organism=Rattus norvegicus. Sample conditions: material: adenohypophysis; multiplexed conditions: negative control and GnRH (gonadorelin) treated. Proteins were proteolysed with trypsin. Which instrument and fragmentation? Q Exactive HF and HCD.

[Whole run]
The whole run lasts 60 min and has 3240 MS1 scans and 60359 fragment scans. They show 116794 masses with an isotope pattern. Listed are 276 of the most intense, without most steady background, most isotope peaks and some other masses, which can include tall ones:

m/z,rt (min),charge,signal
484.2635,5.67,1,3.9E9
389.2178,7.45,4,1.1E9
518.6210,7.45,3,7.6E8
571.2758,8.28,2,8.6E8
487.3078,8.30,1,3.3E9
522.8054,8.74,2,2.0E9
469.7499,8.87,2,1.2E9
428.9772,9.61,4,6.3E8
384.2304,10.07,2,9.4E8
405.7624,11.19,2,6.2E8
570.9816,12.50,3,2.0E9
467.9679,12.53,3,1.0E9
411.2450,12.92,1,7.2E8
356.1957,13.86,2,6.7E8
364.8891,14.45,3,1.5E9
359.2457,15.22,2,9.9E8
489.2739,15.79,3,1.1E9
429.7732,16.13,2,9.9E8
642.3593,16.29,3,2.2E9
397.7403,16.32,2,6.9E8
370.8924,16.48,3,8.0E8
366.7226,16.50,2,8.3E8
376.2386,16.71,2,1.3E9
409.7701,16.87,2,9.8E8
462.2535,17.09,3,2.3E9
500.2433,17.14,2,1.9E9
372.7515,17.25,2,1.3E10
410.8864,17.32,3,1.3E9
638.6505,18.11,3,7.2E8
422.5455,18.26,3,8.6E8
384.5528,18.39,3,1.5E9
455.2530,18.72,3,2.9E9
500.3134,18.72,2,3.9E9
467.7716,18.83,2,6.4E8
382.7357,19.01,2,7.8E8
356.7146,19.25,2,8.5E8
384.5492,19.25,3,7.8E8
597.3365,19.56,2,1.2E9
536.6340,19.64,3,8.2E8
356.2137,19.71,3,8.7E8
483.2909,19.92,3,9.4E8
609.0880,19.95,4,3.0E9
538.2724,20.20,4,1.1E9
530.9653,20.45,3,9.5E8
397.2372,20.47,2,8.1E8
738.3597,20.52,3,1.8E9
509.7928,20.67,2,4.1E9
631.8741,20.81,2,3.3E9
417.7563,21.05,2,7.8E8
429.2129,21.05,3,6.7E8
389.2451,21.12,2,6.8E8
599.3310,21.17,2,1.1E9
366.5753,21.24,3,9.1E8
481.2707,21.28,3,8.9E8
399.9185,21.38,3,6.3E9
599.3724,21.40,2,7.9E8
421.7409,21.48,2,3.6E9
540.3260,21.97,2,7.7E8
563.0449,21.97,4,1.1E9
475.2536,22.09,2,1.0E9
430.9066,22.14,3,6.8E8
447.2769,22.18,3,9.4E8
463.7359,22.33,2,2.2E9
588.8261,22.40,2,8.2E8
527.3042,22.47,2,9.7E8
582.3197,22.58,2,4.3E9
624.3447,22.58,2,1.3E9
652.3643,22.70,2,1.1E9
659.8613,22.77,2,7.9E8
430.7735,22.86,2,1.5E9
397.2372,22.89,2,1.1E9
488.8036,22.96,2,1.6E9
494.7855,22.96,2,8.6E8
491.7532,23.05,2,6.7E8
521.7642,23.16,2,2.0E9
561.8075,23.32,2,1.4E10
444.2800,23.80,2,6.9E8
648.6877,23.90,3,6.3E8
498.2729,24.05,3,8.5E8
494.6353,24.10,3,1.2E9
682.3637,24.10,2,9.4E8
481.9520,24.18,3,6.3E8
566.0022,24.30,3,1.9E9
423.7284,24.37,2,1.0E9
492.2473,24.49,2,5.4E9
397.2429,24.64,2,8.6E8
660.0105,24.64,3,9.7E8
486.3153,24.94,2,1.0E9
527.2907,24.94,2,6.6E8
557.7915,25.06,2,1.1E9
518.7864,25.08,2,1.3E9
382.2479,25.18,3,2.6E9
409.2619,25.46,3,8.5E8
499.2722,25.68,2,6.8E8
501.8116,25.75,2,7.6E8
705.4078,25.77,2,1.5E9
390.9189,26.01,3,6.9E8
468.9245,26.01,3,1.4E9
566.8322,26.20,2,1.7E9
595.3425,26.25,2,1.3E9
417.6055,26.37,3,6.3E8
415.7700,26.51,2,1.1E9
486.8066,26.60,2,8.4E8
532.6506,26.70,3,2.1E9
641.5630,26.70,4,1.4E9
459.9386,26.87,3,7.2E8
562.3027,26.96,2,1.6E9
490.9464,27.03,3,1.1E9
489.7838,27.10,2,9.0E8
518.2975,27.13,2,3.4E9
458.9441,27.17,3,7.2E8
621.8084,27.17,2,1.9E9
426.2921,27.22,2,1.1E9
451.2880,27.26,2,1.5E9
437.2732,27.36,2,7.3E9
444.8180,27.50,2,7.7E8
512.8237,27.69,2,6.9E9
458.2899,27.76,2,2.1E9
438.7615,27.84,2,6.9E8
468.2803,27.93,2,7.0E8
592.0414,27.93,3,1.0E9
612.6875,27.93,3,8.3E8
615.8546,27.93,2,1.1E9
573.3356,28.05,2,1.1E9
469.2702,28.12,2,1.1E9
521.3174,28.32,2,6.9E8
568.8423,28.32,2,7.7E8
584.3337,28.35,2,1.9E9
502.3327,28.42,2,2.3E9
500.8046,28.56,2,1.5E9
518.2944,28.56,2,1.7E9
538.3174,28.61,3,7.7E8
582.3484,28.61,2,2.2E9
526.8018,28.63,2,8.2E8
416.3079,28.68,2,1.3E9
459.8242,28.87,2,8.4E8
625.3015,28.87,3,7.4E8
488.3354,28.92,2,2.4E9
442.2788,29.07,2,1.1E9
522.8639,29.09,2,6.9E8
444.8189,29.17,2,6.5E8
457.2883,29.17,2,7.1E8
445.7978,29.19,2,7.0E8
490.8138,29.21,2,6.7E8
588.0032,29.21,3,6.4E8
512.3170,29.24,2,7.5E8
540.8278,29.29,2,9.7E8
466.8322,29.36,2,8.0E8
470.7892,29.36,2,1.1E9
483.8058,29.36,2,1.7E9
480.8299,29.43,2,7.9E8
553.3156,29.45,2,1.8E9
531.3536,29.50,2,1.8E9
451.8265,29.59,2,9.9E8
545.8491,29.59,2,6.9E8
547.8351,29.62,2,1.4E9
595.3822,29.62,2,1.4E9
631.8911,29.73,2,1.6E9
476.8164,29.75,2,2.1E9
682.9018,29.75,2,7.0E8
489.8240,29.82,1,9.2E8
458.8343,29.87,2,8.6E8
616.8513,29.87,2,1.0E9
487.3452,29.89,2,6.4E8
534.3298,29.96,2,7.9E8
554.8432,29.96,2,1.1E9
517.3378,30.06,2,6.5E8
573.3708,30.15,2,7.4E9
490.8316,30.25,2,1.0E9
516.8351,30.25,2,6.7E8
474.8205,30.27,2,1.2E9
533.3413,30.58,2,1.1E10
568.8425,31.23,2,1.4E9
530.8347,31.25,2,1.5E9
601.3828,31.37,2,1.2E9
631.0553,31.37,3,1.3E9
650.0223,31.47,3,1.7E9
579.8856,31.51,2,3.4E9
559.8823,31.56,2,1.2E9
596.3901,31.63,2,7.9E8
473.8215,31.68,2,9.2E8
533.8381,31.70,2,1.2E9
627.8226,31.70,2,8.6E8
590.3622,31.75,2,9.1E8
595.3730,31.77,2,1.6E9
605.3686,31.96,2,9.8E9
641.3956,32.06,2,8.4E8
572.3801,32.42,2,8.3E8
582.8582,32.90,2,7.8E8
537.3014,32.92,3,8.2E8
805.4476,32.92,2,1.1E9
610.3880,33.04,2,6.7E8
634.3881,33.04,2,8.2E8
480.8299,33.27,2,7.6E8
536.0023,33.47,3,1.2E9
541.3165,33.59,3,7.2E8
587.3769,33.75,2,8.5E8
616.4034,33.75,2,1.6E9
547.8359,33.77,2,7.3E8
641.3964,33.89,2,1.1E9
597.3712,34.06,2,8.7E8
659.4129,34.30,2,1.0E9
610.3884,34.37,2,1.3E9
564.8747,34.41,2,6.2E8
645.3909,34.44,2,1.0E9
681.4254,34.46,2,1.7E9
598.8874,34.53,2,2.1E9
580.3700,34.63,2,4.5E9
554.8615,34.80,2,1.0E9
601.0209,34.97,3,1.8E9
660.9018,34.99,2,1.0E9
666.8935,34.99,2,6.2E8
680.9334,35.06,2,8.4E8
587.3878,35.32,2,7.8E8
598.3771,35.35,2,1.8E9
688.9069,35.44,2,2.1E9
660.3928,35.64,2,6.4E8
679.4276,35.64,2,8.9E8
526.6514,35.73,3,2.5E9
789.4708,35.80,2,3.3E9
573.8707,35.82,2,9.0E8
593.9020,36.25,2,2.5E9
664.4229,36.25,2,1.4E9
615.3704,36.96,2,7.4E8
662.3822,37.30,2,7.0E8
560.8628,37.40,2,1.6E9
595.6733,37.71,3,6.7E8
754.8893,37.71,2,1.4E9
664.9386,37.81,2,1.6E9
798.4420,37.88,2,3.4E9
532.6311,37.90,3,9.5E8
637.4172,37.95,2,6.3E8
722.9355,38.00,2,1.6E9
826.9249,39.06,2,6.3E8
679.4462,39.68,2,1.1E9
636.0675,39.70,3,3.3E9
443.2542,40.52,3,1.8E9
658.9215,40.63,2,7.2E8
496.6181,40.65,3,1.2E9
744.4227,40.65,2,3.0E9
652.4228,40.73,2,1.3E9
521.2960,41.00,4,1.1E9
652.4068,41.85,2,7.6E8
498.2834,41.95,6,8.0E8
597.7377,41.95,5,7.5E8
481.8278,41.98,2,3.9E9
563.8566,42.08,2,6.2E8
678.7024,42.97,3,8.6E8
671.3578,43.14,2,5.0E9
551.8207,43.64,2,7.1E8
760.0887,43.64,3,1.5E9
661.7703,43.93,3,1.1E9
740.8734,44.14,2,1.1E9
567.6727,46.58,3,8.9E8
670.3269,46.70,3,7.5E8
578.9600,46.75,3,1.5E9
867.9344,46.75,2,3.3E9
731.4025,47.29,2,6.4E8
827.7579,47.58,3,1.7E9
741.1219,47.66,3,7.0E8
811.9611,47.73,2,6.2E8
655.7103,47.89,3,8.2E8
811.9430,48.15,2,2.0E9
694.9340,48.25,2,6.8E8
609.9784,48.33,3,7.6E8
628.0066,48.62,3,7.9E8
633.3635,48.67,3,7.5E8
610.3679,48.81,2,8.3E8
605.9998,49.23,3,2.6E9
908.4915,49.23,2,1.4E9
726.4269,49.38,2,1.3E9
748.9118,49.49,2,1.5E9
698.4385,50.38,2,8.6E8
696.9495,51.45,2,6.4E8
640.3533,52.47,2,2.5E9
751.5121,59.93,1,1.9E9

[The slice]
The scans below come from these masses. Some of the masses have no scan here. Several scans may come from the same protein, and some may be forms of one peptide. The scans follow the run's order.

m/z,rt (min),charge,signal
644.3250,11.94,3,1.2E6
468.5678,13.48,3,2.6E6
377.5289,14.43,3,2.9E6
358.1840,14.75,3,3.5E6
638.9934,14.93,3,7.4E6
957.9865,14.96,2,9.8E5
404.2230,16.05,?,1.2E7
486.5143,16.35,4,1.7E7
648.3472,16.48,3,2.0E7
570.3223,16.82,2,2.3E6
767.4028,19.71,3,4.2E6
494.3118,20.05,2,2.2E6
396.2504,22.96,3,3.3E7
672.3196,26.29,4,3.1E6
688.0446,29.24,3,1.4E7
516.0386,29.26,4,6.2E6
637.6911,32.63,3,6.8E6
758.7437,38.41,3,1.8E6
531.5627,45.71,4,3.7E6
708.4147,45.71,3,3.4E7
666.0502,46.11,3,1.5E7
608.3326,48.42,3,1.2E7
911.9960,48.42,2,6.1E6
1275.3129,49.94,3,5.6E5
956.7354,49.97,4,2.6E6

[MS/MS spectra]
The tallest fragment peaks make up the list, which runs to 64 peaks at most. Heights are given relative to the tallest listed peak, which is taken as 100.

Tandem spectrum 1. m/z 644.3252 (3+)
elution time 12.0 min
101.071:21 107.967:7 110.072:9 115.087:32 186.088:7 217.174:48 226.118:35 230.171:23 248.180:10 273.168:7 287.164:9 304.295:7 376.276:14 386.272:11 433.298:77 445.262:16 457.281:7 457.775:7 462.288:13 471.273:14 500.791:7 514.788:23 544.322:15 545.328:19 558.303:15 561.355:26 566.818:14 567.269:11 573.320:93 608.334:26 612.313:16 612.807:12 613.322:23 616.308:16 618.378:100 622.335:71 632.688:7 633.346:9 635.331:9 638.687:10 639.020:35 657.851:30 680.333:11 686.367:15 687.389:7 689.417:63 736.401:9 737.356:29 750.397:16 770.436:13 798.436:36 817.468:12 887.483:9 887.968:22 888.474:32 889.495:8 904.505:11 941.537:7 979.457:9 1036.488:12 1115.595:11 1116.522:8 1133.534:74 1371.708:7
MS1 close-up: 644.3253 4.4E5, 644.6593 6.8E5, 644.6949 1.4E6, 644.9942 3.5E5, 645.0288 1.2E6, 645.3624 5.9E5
Labelled peaks: {"y5": 680.333, "y6 +G": 737.356, "y8 +NQ": 979.457, "y9 +G": 1036.488, "y10 +P": 1133.534, "y10²⁺": 567.269, "b2 +[TMT6plex]-TN": 445.262, "b3 +Q": 573.320, "b5 +PQ": 798.436, "y10-NH3": 1116.522, "a3": 545.328, "a5": 770.436, "imm Q": 101.071, "cleaved tag": 230.171}
ID: [TMT6plex]-TNQPQPGNQGP[Oxidation]QTYR
Certainty: leaning
Close rivals: none

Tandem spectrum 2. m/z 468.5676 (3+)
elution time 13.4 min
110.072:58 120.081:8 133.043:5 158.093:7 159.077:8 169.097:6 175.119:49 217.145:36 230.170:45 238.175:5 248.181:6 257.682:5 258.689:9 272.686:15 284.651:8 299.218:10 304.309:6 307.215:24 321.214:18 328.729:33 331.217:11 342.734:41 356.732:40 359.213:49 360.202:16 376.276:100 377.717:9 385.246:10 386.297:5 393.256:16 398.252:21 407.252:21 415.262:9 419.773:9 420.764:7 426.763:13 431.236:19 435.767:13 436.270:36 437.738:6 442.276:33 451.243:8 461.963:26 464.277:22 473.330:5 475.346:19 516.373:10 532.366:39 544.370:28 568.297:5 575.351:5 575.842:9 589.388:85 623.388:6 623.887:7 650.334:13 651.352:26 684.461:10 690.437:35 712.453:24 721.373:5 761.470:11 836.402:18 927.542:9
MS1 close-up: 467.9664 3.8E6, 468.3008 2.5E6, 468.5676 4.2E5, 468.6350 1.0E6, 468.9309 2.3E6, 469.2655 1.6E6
Labelled peaks: {"y1 +R": 175.119, "y3 +GQ": 360.202, "y4 +A": 431.236, "y5 +H": 568.297, "y5²⁺": 284.651, "b4": 650.334, "b5 +A": 721.373, "b6 +D": 836.402, "y1-NH3": 158.093, "imm H": 110.072, "imm F": 120.081, "cleaved tag": 230.170}
ID: [TMT6plex]-SAFDADHAGQR
Certainty: confident
Close rivals: none

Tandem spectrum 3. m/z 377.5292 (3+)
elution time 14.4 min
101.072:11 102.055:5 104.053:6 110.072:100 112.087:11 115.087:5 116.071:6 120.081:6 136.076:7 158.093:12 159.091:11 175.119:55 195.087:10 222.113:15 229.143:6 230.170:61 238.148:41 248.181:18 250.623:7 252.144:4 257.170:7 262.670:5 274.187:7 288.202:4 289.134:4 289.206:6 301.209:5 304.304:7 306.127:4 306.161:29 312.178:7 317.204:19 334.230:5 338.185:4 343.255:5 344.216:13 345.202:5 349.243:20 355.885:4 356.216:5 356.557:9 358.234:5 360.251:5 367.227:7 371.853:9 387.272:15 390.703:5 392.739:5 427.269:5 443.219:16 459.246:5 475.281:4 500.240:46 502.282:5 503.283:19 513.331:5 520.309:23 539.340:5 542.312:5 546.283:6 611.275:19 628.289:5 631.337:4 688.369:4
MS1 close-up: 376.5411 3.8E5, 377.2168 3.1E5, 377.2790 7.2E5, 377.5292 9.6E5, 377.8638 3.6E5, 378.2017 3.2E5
Labelled peaks: {"y1 +R": 175.119, "y2 +M": 306.161, "y3 +H": 443.219, "y3²⁺": 222.113, "y4 +G": 500.240, "y4²⁺": 250.623, "y5 +Q": 628.289, "b1 +[TMT6plex]-S": 317.204, "b2 +W": 503.283, "b3 +Q": 631.337, "b4 +G": 688.369, "y1-NH3": 158.093, "y2-NH3": 289.134, "y5-NH3": 611.275, "a1": 289.206, "a2": 475.281, "prec-NH3³⁺": 371.853, "int. GH": 195.087, "imm Q": 101.072, "imm M": 104.053, "imm H": 110.072, "imm R-NH3": 112.087, "imm W": 159.091, "cleaved tag": 230.170}
ID: [TMT6plex]-SWQGHMR
Certainty: confident
Close rivals: none

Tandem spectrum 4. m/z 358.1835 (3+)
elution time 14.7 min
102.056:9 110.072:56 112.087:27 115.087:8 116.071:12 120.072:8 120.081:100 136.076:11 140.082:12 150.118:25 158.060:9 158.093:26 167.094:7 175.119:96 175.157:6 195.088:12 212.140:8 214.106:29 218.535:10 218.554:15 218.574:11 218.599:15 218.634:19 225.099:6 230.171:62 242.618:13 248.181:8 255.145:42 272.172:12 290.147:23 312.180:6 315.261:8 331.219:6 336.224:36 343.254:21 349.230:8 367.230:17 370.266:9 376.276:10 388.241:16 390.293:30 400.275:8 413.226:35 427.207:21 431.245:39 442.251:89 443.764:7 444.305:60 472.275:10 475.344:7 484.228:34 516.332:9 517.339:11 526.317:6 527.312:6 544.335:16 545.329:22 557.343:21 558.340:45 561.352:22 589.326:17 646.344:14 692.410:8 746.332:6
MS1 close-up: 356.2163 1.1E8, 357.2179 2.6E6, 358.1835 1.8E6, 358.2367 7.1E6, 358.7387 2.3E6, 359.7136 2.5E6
Labelled peaks: {"y1 +R": 175.119, "y2 +D": 290.147, "y3 +H": 427.207, "y3²⁺": 214.106, "y4 +G": 484.228, "y4²⁺": 242.618, "y6 +DF": 746.332, "b2 +[TMT6plex]-PD": 442.251, "b3 +F": 589.326, "b4 +G": 646.344, "y1-NH3": 158.093, "imm H": 110.072, "imm R-NH3": 112.087, "imm F": 120.081, "cleaved tag": 230.171}
ID: [TMT6plex]-PDFGHDR
Certainty: confident
Close rivals: none

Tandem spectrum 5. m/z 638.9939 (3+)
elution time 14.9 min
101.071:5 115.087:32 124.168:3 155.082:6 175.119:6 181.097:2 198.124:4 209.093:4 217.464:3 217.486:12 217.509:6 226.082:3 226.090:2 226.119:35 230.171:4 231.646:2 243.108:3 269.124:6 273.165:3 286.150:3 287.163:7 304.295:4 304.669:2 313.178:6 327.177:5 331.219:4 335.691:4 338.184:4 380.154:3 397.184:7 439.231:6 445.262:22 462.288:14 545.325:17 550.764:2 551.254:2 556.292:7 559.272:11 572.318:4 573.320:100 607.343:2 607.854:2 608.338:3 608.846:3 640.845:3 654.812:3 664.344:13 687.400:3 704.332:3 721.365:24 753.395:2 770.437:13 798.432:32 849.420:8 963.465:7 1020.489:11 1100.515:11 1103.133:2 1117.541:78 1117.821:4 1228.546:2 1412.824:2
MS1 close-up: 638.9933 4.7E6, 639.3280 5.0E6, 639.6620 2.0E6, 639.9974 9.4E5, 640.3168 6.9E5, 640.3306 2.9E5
Labelled peaks: {"y1 +R": 175.119, "y2 +Y": 338.184, "y3 +T": 439.231, "y5 +PQ": 664.344, "y6 +G": 721.365, "y7 +Q": 849.420, "y8 +N": 963.465, "y9 +G": 1020.489, "y10 +P": 1117.541, "y10²⁺": 559.272, "b1 +[TMT6plex]-T": 331.219, "b2 +N": 445.262, "b3 +Q": 573.320, "b5 +PQ": 798.432, "y6-NH3": 704.332, "y10-NH3": 1100.515, "y10-NH3²⁺": 550.764, "b3-NH3": 556.292, "a3": 545.325, "a5": 770.437, "int. PG": 155.082, "int. QP-CO": 198.124, "int. QP": 226.119, "int. NQ": 243.108, "int. PGN": 269.124, "int. QPGN": 397.184, "imm Q": 101.071, "cleaved tag": 230.171}
ID: [TMT6plex]-TNQPQPGNQGPQTYR
Certainty: confident
Close rivals: none

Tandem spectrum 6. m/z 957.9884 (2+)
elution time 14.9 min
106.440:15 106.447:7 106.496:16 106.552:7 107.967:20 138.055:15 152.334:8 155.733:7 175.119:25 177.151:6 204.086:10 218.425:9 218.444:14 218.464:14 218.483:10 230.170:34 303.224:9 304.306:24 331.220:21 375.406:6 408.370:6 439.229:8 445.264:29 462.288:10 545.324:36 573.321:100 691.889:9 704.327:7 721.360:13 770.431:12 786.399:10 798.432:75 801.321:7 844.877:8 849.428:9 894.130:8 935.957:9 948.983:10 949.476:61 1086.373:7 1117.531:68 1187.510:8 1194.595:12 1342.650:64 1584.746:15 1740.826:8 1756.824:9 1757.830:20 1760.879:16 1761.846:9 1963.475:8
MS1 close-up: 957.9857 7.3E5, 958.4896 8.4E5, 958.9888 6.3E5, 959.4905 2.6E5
The same neutral mass as scan 5, in a different charge state and at about the same time. Shared peaks include scan 5's b2, b3, b5, y1, y3, y6, y7 and y10.
Labelled peaks: {"y1 +R": 175.119, "y3 +TY": 439.229, "y6 +GPQ": 721.360, "y7 +Q": 849.428, "y10 +PGN": 1117.531, "y12 +PQ": 1342.650, "y14 +NQ": 1584.746, "b1 +[TMT6plex]-T": 331.220, "b2 +N": 445.264, "b3 +Q": 573.321, "b5 +PQ": 798.432, "b9": 1194.595, "b14": 1740.826, "y6-NH3": 704.327, "a1": 303.224, "a3": 545.324, "a5": 770.431, "prec-H2O²⁺": 948.983, "prec-NH3²⁺": 949.476, "cleaved tag": 230.170}
ID: [TMT6plex]-TNQPQPGNQGPQTYR
Certainty: confident
Close rivals: none

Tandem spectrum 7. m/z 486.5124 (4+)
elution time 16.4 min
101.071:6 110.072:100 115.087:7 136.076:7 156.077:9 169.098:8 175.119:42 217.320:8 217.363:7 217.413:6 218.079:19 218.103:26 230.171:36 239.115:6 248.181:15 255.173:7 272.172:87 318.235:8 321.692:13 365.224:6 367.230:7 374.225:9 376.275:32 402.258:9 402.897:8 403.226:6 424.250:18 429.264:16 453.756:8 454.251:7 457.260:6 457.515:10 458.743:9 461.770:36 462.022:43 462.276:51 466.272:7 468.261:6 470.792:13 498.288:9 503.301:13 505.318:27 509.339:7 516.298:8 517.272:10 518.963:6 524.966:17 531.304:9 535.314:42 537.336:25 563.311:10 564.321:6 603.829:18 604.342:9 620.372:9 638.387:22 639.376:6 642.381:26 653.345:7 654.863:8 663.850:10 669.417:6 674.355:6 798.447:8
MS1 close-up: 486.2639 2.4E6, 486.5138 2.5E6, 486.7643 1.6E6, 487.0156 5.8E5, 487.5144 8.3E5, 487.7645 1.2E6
Labelled peaks: {"y1 +K[TMT6plex]": 376.275, "y2 +E": 505.318, "y3 +H": 642.381, "y3²⁺": 321.692, "y6²⁺ +PAL": 462.276, "y8²⁺ +SD": 563.311, "y11²⁺ +GGS": 663.850, "b2 +[TMT6plex]-AQ": 429.264, "b3 +S": 516.298, "b5 +TG": 674.355, "b3-H2O": 498.288, "imm Q": 101.071, "imm H": 110.072, "cleaved tag": 230.171}
ID: [TMT6plex]-AQSTGGSSDPALHEK[TMT6plex]
Certainty: confident
Close rivals: none

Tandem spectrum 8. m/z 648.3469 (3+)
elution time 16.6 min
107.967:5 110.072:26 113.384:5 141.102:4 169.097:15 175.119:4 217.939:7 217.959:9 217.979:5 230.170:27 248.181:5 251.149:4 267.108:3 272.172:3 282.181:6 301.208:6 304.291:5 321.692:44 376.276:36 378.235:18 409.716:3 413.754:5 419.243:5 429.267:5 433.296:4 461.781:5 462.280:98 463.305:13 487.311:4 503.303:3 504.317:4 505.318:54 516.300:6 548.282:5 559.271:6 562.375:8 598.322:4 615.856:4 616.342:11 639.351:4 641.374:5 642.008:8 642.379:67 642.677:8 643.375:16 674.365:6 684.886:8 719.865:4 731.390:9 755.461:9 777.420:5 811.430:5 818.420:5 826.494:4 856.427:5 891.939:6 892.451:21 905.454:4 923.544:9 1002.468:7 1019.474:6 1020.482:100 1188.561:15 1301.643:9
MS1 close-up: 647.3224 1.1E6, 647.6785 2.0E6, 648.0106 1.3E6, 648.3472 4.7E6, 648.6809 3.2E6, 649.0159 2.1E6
Same neutral mass as scan 7, in a different charge state and at about the same time. The peaks in common include scan 7's b2, b3, b5, y1, y2, y3, y3²⁺ and y6²⁺.
Labelled peaks: {"y1 +K[TMT6plex]": 376.276, "y2 +E": 505.318, "y3 +H": 642.379, "y3²⁺": 321.692, "y4 +L": 755.461, "y4²⁺": 378.235, "y5 +A": 826.494, "y5²⁺": 413.754, "y6 +P": 923.544, "y6²⁺": 462.280, "y14³⁺": 548.282, "b1 +[TMT6plex]-A": 301.208, "b2 +Q": 429.267, "b3 +S": 516.300, "b5 +TG": 674.365, "b6 +G": 731.390, "b7 +S": 818.420, "b8 +S": 905.454, "b9 +D": 1020.482, "b11 +PA": 1188.561, "b12 +L": 1301.643, "b13²⁺ +H": 719.865, "y2-H2O": 487.311, "b9-H2O": 1002.468, "prec-NH3³⁺": 642.677, "int. PA-CO": 141.102, "int. PA": 169.097, "int. LH": 251.149, "int. HE": 267.108, "int. PAL": 282.181, "int. PALH": 419.243, "imm H": 110.072, "cleaved tag": 230.170}
ID: [TMT6plex]-AQSTGGSSDPALHEK[TMT6plex]
Certainty: confident
Close rivals: none

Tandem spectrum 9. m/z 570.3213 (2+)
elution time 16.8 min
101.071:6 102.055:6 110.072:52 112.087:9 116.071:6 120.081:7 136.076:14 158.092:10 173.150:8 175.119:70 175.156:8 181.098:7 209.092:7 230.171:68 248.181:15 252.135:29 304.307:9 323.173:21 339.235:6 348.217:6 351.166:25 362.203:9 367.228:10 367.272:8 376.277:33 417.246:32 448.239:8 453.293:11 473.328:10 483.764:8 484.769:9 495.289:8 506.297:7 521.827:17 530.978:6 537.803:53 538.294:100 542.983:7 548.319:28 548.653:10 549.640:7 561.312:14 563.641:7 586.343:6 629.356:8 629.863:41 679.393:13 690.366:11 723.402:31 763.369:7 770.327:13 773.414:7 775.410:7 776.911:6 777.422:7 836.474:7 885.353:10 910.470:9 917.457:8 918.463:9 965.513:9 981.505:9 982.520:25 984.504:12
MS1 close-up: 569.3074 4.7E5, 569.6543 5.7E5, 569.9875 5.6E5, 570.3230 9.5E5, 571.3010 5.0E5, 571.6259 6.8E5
Labelled peaks: {"y1 +R": 175.119, "y3 +LE": 417.246, "y6 +QLD": 773.414, "b1 +[TMT6plex]-H": 367.228, "b2 +Q": 495.289, "b4 +LD": 723.402, "b4²⁺": 362.203, "b5 +L": 836.474, "b6 +E": 965.513, "y1-NH3": 158.092, "a1": 339.235, "prec-H2O²⁺": 561.312, "imm Q": 101.071, "imm E": 102.055, "imm H": 110.072, "imm R-NH3": 112.087, "cleaved tag": 230.171}
ID: [TMT6plex]-HQLDLER
Certainty: fairly confident
Close rivals: none

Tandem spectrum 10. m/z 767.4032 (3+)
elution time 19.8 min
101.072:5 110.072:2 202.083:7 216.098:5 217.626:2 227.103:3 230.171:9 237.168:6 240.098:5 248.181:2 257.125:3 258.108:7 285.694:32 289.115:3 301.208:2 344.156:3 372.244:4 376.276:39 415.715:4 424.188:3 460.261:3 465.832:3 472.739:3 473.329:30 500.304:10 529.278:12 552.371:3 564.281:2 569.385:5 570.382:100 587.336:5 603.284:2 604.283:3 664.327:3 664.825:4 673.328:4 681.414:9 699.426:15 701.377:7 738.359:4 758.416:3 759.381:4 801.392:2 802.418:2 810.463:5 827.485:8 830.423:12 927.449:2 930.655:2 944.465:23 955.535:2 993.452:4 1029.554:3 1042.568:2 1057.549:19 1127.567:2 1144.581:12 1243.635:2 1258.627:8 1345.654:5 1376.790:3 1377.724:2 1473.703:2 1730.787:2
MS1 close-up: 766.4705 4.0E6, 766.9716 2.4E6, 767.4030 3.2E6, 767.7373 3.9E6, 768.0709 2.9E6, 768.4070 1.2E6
Labelled peaks: {"y1 +K[TMT6plex]": 376.276, "y2 +P": 473.329, "y2²⁺": 237.168, "y3 +P": 570.382, "y3²⁺": 285.694, "y4 +E": 699.426, "y5 +Q": 827.485, "y6 +Q": 955.535, "y7 +S": 1042.568, "b1 +[TMT6plex]-A": 301.208, "b2 +A": 372.244, "b3 +Q": 500.304, "b4 +S": 587.336, "b5 +N": 701.377, "b6 +E": 830.423, "b7 +N": 944.465, "b8 +L": 1057.549, "b9 +S": 1144.581, "b10 +N": 1258.627, "b11 +S": 1345.654, "b12 +Q": 1473.703, "y3-H2O": 552.371, "y4-H2O": 681.414, "y5-NH3": 810.463, "b9-NH3": 1127.567, "a8": 1029.554, "int. SN": 202.083, "int. QS": 216.098, "int. EP": 227.103, "int. QE-H2O": 240.098, "int. QQ": 257.125, "int. QE": 258.108, "int. SNS": 289.115, "int. SQQ": 344.156, "imm Q": 101.072, "cleaved tag": 230.171}
ID: [TMT6plex]-AAQSNENLSNSQQEPPK[TMT6plex]
Certainty: confident
Close rivals: none

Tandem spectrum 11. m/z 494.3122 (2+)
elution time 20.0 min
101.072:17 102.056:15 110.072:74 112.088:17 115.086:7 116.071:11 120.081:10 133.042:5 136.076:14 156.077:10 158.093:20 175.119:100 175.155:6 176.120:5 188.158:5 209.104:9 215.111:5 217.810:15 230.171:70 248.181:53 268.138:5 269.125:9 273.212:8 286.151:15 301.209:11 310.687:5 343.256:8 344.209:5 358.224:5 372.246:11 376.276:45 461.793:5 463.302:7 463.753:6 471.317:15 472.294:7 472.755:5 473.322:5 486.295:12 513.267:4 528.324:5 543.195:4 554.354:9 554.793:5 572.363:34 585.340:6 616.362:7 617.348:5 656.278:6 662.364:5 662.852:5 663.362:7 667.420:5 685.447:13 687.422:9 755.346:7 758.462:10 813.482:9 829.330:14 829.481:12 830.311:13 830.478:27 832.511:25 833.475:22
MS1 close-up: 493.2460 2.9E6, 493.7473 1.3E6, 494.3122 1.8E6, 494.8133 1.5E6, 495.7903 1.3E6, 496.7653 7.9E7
Labelled peaks: {"y1 +R": 175.119, "y6": 687.422, "y6²⁺": 344.209, "b1 +[TMT6plex]-A": 301.209, "b2 +A": 372.246, "b3 +V": 471.317, "b4 +T": 572.363, "b5 +L": 685.447, "y1-NH3": 158.093, "y2-NH3": 286.151, "b4-H2O": 554.354, "a1": 273.212, "imm Q": 101.072, "imm R-NH3": 112.088, "cleaved tag": 230.171, "y1 iso1": 176.120}
ID: [TMT6plex]-AAVTLQR
Certainty: fairly confident
Close rivals: [TMT6plex]-AAVTIQR (doubtful)
I/L variants: identical fragment masses.

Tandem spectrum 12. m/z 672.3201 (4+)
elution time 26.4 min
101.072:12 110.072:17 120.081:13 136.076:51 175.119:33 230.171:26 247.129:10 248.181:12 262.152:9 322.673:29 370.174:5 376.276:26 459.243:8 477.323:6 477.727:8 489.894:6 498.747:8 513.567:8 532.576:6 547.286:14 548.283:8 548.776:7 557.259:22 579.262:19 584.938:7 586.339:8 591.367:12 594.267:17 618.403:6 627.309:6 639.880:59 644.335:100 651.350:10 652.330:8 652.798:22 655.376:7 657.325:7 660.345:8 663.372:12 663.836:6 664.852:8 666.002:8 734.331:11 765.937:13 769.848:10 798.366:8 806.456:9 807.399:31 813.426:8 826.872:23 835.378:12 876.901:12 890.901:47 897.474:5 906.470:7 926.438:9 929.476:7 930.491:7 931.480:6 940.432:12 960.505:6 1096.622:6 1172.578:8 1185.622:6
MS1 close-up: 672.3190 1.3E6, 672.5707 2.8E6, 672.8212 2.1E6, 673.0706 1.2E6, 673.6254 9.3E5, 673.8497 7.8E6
Labelled peaks: {"y1 +R": 175.119, "y2 +S": 262.152, "y5 +GEV": 547.286, "y6 +P": 644.335, "y6²⁺": 322.673, "y7 +Y": 807.399, "y8 +V": 906.470, "b7²⁺": 579.262, "b8²⁺ +F": 652.798, "b9²⁺ +Y": 734.331, "b9³⁺": 489.894, "b10²⁺ +A": 769.848, "b10³⁺": 513.567, "b11²⁺ +G": 798.366, "b11³⁺": 532.576, "b12²⁺ +G": 826.872, "b13²⁺ +Q": 890.901, "b13³⁺": 594.267, "b14²⁺ +V": 940.432, "y6-NH3": 627.309, "imm Q": 101.072, "imm H": 110.072, "imm F": 120.081, "imm Y": 136.076, "cleaved tag": 230.171}
ID: [TMT6plex]-TREN[Deamidated]EC[Carbamidomethyl]HFYAGGQVYPGEVSR
Certainty: fairly confident
Close rivals: none

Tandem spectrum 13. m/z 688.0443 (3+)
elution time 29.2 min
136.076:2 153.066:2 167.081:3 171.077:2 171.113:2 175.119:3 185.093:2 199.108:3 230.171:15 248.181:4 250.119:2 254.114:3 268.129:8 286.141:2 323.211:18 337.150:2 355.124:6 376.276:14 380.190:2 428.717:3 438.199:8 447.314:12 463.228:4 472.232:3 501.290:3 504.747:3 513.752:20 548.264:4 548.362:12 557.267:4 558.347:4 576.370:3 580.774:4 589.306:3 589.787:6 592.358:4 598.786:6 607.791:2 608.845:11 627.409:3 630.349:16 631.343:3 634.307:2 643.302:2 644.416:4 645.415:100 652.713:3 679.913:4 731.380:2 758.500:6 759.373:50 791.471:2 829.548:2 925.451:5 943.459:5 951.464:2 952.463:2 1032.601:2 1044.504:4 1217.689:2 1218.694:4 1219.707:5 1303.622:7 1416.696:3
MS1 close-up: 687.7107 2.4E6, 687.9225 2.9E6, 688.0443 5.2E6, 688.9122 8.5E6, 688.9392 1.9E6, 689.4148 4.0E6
Labelled peaks: {"y1 +K[TMT6plex]": 376.276, "y2 +A": 447.314, "y3 +T": 548.362, "y4 +P": 645.415, "y4²⁺": 323.211, "y5 +I": 758.500, "b3 +[TMT6plex]-AAE": 501.290, "b5 +EE": 759.373, "b7 +PS": 943.459, "b8 +T": 1044.504, "b11 +STA": 1303.622, "b12 +I": 1416.696, "y4-H2O": 627.409, "b7-H2O": 925.451, "a5": 731.380, "int. PS-H2O": 167.081, "int. PT-CO": 171.113, "int. PS": 185.093, "int. PT": 199.108, "int. PST-H2O": 268.129, "int. PST": 286.141, "cleaved tag": 230.171}
ID: [TMT6plex]-AAEEEPSTSTAIPTAK[TMT6plex] isolated at M+1
Certainty: confident
Close rivals: none

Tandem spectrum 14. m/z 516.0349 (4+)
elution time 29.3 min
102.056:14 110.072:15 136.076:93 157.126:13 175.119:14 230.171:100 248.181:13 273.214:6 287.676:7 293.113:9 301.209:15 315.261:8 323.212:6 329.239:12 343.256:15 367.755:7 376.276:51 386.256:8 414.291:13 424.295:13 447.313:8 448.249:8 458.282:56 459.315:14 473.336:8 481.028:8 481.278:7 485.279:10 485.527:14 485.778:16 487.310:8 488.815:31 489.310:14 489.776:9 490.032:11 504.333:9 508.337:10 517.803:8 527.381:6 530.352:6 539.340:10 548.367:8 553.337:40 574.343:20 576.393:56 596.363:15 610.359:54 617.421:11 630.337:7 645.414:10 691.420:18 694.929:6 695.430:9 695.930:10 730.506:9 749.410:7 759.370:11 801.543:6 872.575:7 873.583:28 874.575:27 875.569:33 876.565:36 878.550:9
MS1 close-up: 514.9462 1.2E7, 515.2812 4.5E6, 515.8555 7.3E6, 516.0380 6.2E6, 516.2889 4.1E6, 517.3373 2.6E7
Labelled peaks: {"y1 +K[TMT6plex]": 376.276, "y2 +A": 447.313, "y3 +T": 548.367, "y4 +P": 645.414, "y4²⁺": 323.212, "b1 +[TMT6plex]-A": 301.209, "b4 +AEE": 630.337, "b5 +E": 759.370, "y3-H2O": 530.352, "a1": 273.214, "imm E": 102.056, "cleaved tag": 230.171}
ID: [TMT6plex]-AAEEEPSTSTAIPTAK[TMT6plex]
Certainty: fairly confident
Close rivals: none

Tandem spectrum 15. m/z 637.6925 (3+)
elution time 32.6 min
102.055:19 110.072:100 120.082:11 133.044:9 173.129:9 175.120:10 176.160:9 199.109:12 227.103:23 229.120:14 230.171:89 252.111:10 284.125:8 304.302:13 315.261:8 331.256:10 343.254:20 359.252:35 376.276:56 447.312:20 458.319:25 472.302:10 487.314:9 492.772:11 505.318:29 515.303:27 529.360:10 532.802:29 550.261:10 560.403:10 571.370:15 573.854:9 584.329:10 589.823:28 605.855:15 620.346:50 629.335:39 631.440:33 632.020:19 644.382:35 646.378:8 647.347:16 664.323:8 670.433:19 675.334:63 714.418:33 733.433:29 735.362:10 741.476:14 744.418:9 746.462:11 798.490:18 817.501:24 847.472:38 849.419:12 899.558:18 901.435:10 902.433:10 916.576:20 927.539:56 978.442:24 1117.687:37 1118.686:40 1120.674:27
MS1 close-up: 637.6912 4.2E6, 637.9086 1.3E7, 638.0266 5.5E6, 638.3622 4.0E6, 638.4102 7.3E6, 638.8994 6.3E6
Labelled peaks: {"y1 +K[TMT6plex]": 376.276, "y2 +E": 505.318, "y3 +D": 620.346, "y4 +I": 733.433, "y5 +N": 847.472, "y6²⁺ +H": 492.772, "b1 +[TMT6plex]-I": 343.254, "b2 +E": 472.302, "b3 +V": 571.370, "b4 +V": 670.433, "b5 +A": 741.476, "b6 +G": 798.490, "b7 +E": 927.539, "b8²⁺ +H": 532.802, "b9²⁺ +N": 589.823, "y1-NH3": 359.252, "y2-H2O": 487.314, "a1": 315.261, "prec-NH3³⁺": 632.020, "int. EV": 229.120, "int. HN": 252.111, "imm E": 102.055, "imm H": 110.072, "cleaved tag": 230.171}
ID: [TMT6plex]-IEVVAGEHNIDEK[TMT6plex]
Certainty: confident
Close rivals: none

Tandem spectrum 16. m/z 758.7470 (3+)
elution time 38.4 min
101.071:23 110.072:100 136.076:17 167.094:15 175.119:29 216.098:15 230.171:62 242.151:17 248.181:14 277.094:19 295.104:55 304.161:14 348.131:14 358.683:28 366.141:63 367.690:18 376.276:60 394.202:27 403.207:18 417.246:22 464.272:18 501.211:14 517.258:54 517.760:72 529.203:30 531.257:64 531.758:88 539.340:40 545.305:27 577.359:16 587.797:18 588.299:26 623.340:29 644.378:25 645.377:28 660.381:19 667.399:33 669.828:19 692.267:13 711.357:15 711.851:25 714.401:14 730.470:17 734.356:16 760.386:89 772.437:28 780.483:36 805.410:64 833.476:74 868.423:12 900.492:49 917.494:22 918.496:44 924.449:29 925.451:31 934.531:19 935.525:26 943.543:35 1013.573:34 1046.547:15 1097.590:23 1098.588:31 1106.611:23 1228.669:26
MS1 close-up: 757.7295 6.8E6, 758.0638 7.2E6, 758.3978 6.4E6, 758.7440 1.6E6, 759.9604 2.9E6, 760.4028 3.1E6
Labelled peaks: {"y1 +R": 175.119, "y2 +E": 304.161, "y3 +L": 417.246, "y4 +Q": 545.305, "y5 +V": 644.378, "y6 +Q": 772.437, "y7 +Q": 900.492, "y8 +L": 1013.573, "y10 +SQ": 1228.669, "b5": 805.410, "b6 +L": 918.496, "b7 +Q": 1046.547, "imm Q": 101.071, "cleaved tag": 230.171}
ID: [TMT6plex]-QQM[Oxidation]TALQSQLQQVQLER
Certainty: fairly confident
Close rivals: none
Likely co-fragmented peptide: [TMT6plex]-SLNYC[Carbamidomethyl]GHIYTPISC[Carbamidomethyl]K[TMT6plex] [z=3] - y1 376.276, y3 623.340, y5 833.476, b6 924.449, y6 934.531, y7 1097.590

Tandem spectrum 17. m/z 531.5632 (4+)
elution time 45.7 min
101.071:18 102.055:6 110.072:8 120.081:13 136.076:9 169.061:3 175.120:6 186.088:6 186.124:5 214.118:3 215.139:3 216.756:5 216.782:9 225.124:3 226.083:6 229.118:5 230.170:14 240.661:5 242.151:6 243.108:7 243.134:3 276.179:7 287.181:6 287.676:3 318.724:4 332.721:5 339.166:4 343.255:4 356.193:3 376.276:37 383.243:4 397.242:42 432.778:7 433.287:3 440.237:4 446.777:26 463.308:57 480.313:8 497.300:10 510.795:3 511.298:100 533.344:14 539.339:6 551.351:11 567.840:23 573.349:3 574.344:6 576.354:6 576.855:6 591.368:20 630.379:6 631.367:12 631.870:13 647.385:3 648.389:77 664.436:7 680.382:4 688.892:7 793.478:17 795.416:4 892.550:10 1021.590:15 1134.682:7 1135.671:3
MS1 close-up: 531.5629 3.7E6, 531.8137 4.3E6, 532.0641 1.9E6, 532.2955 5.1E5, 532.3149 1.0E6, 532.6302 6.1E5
Labelled peaks: {"y1 +K[TMT6plex]": 376.276, "y2 +S": 463.308, "y3 +Q": 591.368, "y4 +G": 648.389, "b1 +[TMT6plex]-I": 343.255, "b2 +H": 480.313, "b2²⁺": 240.661, "b3 +A": 551.351, "b3²⁺": 276.179, "b4 +L": 664.436, "b4²⁺": 332.721, "b5 +E": 793.478, "b5²⁺": 397.242, "b6 +V": 892.550, "b6²⁺": 446.777, "b7 +E": 1021.590, "b7²⁺": 511.298, "b8 +L": 1134.682, "b8²⁺": 567.840, "b9²⁺ +Q": 631.870, "b10²⁺ +N": 688.892, "y3-NH3": 574.344, "y3-H2O²⁺": 287.181, "y3-NH3²⁺": 287.676, "y4-H2O": 630.379, "y4-NH3": 631.367, "b3-H2O": 533.344, "b10-NH3²⁺": 680.382, "int. GQ": 186.088, "int. NV-CO": 186.124, "int. NV": 214.118, "int. LE-CO": 215.139, "int. LE-H2O": 225.124, "int. EV": 229.118, "int. LQ": 242.151, "int. QN": 243.108, "int. LE": 243.134, "int. LQN": 356.193, "imm Q": 101.071, "imm E": 102.055, "imm H": 110.072, "cleaved tag": 230.170}
ID: [TMT6plex]-IHALEVELQNVGQSK[TMT6plex]
Certainty: confident
Close rivals: none

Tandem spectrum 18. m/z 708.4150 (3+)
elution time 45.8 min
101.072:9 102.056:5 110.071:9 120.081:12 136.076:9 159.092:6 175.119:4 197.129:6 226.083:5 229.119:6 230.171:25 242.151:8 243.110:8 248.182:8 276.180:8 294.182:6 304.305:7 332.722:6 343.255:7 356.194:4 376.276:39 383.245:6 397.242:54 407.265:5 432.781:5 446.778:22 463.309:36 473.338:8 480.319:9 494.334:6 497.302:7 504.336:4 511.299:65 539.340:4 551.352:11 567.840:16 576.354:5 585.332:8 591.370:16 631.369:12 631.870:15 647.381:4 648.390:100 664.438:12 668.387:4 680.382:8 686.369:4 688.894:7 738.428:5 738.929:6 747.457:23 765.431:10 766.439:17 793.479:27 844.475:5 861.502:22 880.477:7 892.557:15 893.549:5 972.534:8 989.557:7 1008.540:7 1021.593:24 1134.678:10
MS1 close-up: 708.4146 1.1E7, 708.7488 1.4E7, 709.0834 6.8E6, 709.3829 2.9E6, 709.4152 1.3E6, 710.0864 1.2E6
The same neutral mass as scan 17, at another charge and at about the same time. Shared peaks include scan 17's b8, b8²⁺, b9²⁺, b10²⁺, y1, y2, y3 and y4.
Labelled peaks: {"y1 +K[TMT6plex]": 376.276, "y2 +S": 463.309, "y3 +Q": 591.370, "y4 +G": 648.390, "y5 +V": 747.457, "y6 +N": 861.502, "y7 +Q": 989.557, "b1 +[TMT6plex]-I": 343.255, "b2 +H": 480.319, "b3 +A": 551.352, "b3²⁺": 276.180, "b4 +L": 664.438, "b4²⁺": 332.722, "b5 +E": 793.479, "b5²⁺": 397.242, "b6 +V": 892.557, "b6²⁺": 446.778, "b7 +E": 1021.593, "b7²⁺": 511.299, "b8 +L": 1134.678, "b8²⁺": 567.840, "b9²⁺ +Q": 631.870, "b10²⁺ +N": 688.894, "b11²⁺ +V": 738.428, "y4-NH3": 631.369, "y6-NH3": 844.475, "y7-NH3": 972.534, "b10-NH3²⁺": 680.382, "int. EV": 229.119, "int. LQ": 242.151, "int. QN": 243.110, "int. LQN": 356.194, "imm Q": 101.072, "imm E": 102.056, "imm H": 110.071, "cleaved tag": 230.171, "b11²⁺ iso1": 738.929}
ID: [TMT6plex]-IHALEVELQNVGQSK[TMT6plex]
Certainty: confident
Close rivals: none

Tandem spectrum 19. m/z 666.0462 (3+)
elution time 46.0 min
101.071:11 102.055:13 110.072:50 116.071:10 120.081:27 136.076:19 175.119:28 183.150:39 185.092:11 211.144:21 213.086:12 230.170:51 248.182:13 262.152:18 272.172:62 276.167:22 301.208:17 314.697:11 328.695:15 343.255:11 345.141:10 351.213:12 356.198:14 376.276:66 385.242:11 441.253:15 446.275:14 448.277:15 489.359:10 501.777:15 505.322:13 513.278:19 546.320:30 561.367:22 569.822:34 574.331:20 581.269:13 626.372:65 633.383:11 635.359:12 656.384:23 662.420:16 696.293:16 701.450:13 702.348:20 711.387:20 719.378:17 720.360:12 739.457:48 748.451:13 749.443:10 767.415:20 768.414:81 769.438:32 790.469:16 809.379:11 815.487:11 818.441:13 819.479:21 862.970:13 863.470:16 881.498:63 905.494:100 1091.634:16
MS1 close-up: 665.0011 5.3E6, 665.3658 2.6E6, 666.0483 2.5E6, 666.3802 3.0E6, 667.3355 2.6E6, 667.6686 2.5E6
Labelled peaks: {"y1 +R": 175.119, "y4 +LSA": 446.275, "y5 +Q": 574.331, "y6 +H": 711.387, "y6²⁺": 356.198, "y7 +G": 768.414, "y8 +L": 881.498, "y8²⁺": 441.253, "y10 +PI": 1091.634, "y10²⁺": 546.320, "b1 +[TMT6plex]-A": 301.208, "b2 +F": 448.277, "b3 +L": 561.367, "b6 +TGA": 790.469, "b7 +D": 905.494, "b13-NH3²⁺": 767.415, "int. PI-CO": 183.150, "int. DP-CO": 185.092, "int. PI": 211.144, "int. DP": 213.086, "int. TGAD": 345.141, "imm Q": 101.071, "imm H": 110.072, "imm F": 120.081, "cleaved tag": 230.170}
ID: [TMT6plex]-AFLTGADPILGHQLSAR
Certainty: confident
Close rivals: none

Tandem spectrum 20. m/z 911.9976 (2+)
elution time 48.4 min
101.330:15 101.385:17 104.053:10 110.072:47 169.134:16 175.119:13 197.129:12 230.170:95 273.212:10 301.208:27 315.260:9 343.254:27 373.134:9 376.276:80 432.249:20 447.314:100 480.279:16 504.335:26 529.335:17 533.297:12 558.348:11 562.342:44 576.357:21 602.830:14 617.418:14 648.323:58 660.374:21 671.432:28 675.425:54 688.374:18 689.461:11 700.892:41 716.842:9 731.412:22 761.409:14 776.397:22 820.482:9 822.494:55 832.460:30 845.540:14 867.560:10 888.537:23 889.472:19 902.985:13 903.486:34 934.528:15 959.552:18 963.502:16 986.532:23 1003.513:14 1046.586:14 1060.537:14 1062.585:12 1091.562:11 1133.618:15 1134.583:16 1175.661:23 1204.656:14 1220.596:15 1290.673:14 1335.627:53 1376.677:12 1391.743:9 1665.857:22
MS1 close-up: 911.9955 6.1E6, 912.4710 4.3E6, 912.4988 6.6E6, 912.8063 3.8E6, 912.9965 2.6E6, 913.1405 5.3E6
Labelled peaks: {"y1 +K[TMT6plex]": 376.276, "y2 +A": 447.314, "y3 +E": 576.357, "y5 +ML": 820.482, "y6 +N": 934.528, "y7 +Q": 1062.585, "y8 +L": 1175.661, "y10 +TD": 1391.743, "b1 +[TMT6plex]-A": 301.208, "b2 +M": 432.249, "b3 +T": 533.297, "b4 +D": 648.323, "b5 +L": 761.409, "b6 +Q": 889.472, "b7 +N": 1003.513, "b10 +MLE": 1376.677, "y3-H2O": 558.348, "y4-H2O": 671.432, "a1": 273.212, "prec-H2O²⁺": 902.985, "prec-NH3²⁺": 903.486, "imm M": 104.053, "cleaved tag": 230.170}
ID: [TMT6plex]-AMTDLQNMLEAK[TMT6plex]
Certainty: confident
Close rivals: none
Likely co-fragmented peptide: [TMT6plex]-LWMATMQEDPVASSHFIDAK[TMT6plex] [z=3] - b2 529.335, y3 562.342, b3 660.374, y4 675.425, b4 731.412, y5 822.494, b5 832.460, y6 959.552, b6 963.502, y7 1046.586, b7 1091.562, y8 1133.618, y9 1204.656, b8 1220.596, b9 1335.627

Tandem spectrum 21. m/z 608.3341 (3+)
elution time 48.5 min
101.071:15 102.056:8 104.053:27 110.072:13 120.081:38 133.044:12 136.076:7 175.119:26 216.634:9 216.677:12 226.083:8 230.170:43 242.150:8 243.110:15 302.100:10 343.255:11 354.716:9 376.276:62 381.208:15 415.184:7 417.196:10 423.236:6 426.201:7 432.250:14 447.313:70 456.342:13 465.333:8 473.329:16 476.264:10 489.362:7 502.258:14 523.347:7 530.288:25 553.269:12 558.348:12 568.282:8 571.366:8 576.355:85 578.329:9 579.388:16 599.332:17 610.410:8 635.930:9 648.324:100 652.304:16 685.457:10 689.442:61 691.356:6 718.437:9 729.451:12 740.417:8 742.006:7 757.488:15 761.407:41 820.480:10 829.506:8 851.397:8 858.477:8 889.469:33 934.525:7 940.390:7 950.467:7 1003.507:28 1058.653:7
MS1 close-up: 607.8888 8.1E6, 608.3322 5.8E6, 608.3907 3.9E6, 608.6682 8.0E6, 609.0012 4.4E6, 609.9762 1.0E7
The same neutral mass as scan 20, in a different charge state and at about the same time. Recurring here: that scan's b5, b6, b7, y1, y2, y3, y5 and y6.
Labelled peaks: {"y1 +K[TMT6plex]": 376.276, "y2 +A": 447.313, "y3 +E": 576.355, "y4 +L": 689.442, "y5 +M": 820.480, "y6 +N": 934.525, "b2 +[TMT6plex]-AM": 432.250, "b4 +TD": 648.324, "b5 +L": 761.407, "b6 +Q": 889.469, "b7 +N": 1003.507, "y3-H2O": 558.348, "int. LQ": 242.150, "int. QN": 243.110, "imm Q": 101.071, "imm E": 102.056, "imm M": 104.053, "cleaved tag": 230.170}
ID: [TMT6plex]-AMTDLQNMLEAK[TMT6plex]
Certainty: confident
Close rivals: none

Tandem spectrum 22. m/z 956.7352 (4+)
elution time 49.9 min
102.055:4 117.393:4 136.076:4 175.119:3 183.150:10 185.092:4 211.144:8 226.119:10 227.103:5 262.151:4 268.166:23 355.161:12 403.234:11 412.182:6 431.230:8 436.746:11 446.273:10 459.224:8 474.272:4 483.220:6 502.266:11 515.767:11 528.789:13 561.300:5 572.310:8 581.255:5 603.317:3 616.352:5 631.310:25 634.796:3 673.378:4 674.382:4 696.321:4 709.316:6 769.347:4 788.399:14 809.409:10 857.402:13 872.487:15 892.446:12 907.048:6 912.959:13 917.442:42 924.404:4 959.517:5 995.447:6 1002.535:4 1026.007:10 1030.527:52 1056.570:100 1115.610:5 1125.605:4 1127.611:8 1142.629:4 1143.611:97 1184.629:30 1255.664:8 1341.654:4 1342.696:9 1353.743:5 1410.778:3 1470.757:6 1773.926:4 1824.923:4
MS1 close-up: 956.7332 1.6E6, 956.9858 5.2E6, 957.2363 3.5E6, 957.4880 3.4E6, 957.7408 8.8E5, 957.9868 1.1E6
Labelled peaks: {"y1 +R": 175.119, "y2 +S": 262.151, "y4 +LA": 446.273, "y5 +D": 561.300, "y6 +L": 674.382, "y8 +PT": 872.487, "y8²⁺": 436.746, "y9 +S": 959.517, "y10 +P": 1056.570, "y10²⁺": 528.789, "y11 +A": 1127.611, "y12 +G": 1184.629, "y13 +A": 1255.664, "y14 +S": 1342.696, "y16 +GA": 1470.757, "y19 +PQE": 1824.923, "y19²⁺": 912.959, "y21²⁺ +PE": 1026.007, "b4": 616.352, "b5 +G": 673.378, "b6 +D": 788.399, "b7 +E": 917.442, "b8 +L": 1030.527, "b9 +L": 1143.611, "b11 +PL": 1353.743, "b12 +G": 1410.778, "b15 +YAE": 1773.926, "b9-H2O": 1125.605, "a8": 1002.535, "a9": 1115.610, "int. LP-CO": 183.150, "int. PS": 185.092, "int. LP": 211.144, "int. PQ": 226.119, "int. EP": 227.103, "int. PLG": 268.166, "int. EPQ": 355.161, "int. PQEG": 412.182, "int. PLGY": 431.230, "int. PQEGA": 483.220, "int. PLGYA": 502.266, "int. PEPQE": 581.255, "int. PLGYAE": 631.310, "imm E": 102.055, "imm Y": 136.076}
ID: [TMT6plex]-EGSLGDELLPLGYAEPEPQEGASAGAPSPTLDLASR
Certainty: confident
Close rivals: none

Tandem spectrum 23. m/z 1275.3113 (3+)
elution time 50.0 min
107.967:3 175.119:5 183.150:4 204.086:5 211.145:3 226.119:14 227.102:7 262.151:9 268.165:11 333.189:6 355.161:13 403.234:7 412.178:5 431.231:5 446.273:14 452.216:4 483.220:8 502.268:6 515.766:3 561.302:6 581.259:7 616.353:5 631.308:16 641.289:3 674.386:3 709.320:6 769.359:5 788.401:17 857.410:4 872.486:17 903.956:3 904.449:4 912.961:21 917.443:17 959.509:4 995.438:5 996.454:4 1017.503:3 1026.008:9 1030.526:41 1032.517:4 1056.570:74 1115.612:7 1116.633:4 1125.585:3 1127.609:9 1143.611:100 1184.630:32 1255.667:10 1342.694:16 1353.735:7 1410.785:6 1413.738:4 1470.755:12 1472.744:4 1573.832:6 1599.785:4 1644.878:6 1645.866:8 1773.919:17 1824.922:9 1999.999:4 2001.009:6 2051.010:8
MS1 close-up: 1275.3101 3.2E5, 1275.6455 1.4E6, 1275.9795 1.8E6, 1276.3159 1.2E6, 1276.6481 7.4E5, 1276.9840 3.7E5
The same neutral mass as scan 22, at another charge and at about the same time. Shared peaks include scan 22's y11, y12, y13, y14, y16, y19, y19²⁺ and y21²⁺.
Labelled peaks: {"y1 +R": 175.119, "y2 +S": 262.151, "y3 +A": 333.189, "y4 +L": 446.273, "y5 +D": 561.302, "y6 +L": 674.386, "y8 +PT": 872.486, "y9 +S": 959.509, "y10 +P": 1056.570, "y11 +A": 1127.609, "y12 +G": 1184.630, "y13 +A": 1255.667, "y14 +S": 1342.694, "y15 +A": 1413.738, "y16 +G": 1470.755, "y19 +PQE": 1824.922, "y19²⁺": 912.961, "y21 +PE": 2051.010, "y21²⁺": 1026.008, "b4": 616.353, "b6 +GD": 788.401, "b7 +E": 917.443, "b8 +L": 1030.526, "b9 +L": 1143.611, "b12 +PLG": 1410.785, "b13 +Y": 1573.832, "b14 +A": 1644.878, "b15 +E": 1773.919, "b17 +PE": 1999.999, "y19-H2O²⁺": 903.956, "y19-NH3²⁺": 904.449, "y21-NH3²⁺": 1017.503, "a9": 1115.612, "int. LP-CO": 183.150, "int. LP": 211.145, "int. PQ": 226.119, "int. EP": 227.102, "int. PLG": 268.165, "int. EPQ": 355.161, "int. PLGY": 431.231, "int. PEPQ": 452.216, "int. PQEGA": 483.220, "int. PLGYA": 502.268, "int. PEPQE": 581.259, "int. PLGYAE": 631.308, "b17 iso1": 2001.009}
ID: [TMT6plex]-EGSLGDELLPLGYAEPEPQEGASAGAPSPTLDLASR
Certainty: confident
Close rivals: none

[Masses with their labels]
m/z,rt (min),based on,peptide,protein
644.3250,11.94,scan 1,[TMT6plex]-TNQPQPGNQGP[Oxidation]QTYR (uncertain),"Ppil2, if the peptide is right"
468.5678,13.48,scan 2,[TMT6plex]-SAFDADHAGQR,Ylpm1
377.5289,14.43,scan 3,[TMT6plex]-SWQGHMR,Ylpm1
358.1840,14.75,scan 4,[TMT6plex]-PDFGHDR,Ylpm1
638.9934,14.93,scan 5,[TMT6plex]-TNQPQPGNQGPQTYR,Ppil2
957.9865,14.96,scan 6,[TMT6plex]-TNQPQPGNQGPQTYR,Ppil2
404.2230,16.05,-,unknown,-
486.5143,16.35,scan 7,[TMT6plex]-AQSTGGSSDPALHEK[TMT6plex],Golga3
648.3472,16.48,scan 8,[TMT6plex]-AQSTGGSSDPALHEK[TMT6plex],Golga3
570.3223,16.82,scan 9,[TMT6plex]-HQLDLER,Capn7
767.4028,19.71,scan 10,[TMT6plex]-AAQSNENLSNSQQEPPK[TMT6plex],Ylpm1
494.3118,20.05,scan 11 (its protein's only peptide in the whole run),[TMT6plex]-AAVTLQR,Cep131 (rests on one peptide)
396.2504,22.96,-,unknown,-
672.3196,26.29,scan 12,[TMT6plex]-TREN[Deamidated]EC[Carbamidomethyl]HFYAGGQVYPGEVSR,Prdx4
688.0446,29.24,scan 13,[TMT6plex]-AAEEEPSTSTAIPTAK[TMT6plex] isolated at M+1,Ppil2
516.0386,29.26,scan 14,[TMT6plex]-AAEEEPSTSTAIPTAK[TMT6plex],Ppil2
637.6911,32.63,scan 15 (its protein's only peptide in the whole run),[TMT6plex]-IEVVAGEHNIDEK[TMT6plex],F9 (rests on one peptide)
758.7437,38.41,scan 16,[TMT6plex]-QQM[Oxidation]TALQSQLQQVQLER,Golga3
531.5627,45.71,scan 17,[TMT6plex]-IHALEVELQNVGQSK[TMT6plex],Golga3
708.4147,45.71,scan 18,[TMT6plex]-IHALEVELQNVGQSK[TMT6plex],Golga3
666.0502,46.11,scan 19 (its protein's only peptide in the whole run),[TMT6plex]-AFLTGADPILGHQLSAR,Ints5 (rests on one peptide)
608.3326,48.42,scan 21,[TMT6plex]-AMTDLQNMLEAK[TMT6plex],Golga3
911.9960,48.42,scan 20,[TMT6plex]-AMTDLQNMLEAK[TMT6plex],Golga3
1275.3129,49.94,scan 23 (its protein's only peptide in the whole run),[TMT6plex]-EGSLGDELLPLGYAEPEPQEGASAGAPSPTLDLASR,Kctd12 (rests on one peptide)
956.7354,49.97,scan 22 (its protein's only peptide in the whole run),[TMT6plex]-EGSLGDELLPLGYAEPEPQEGASAGAPSPTLDLASR,Kctd12 (rests on one peptide)

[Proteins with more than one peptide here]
- Scans 2, 3, 4 and 10: 4 peptides of YLP motif-containing protein 1 (Ylpm1, A0A0G2JYQ3). These scans cover residues 483-489, 880-896, 1143-1149 and 1662-1672 of its 2131 residues.
- Scans 5, 6, 13 and 14: 2 peptides of RING-type E3 ubiquitin-protein ligase PPIL2 (Ppil2, A6JSN3). These scans cover residues 464-478 and 493-508 of its 546 residues. Scan 1 may belong here too.
- Scans 7, 8, 16, 17, 18, 20 and 21: 4 peptides of Golgin A3 (Golga3, D3ZLD5). These scans cover residues 479-490, 534-550 and 1025-1054 of its 1487 residues.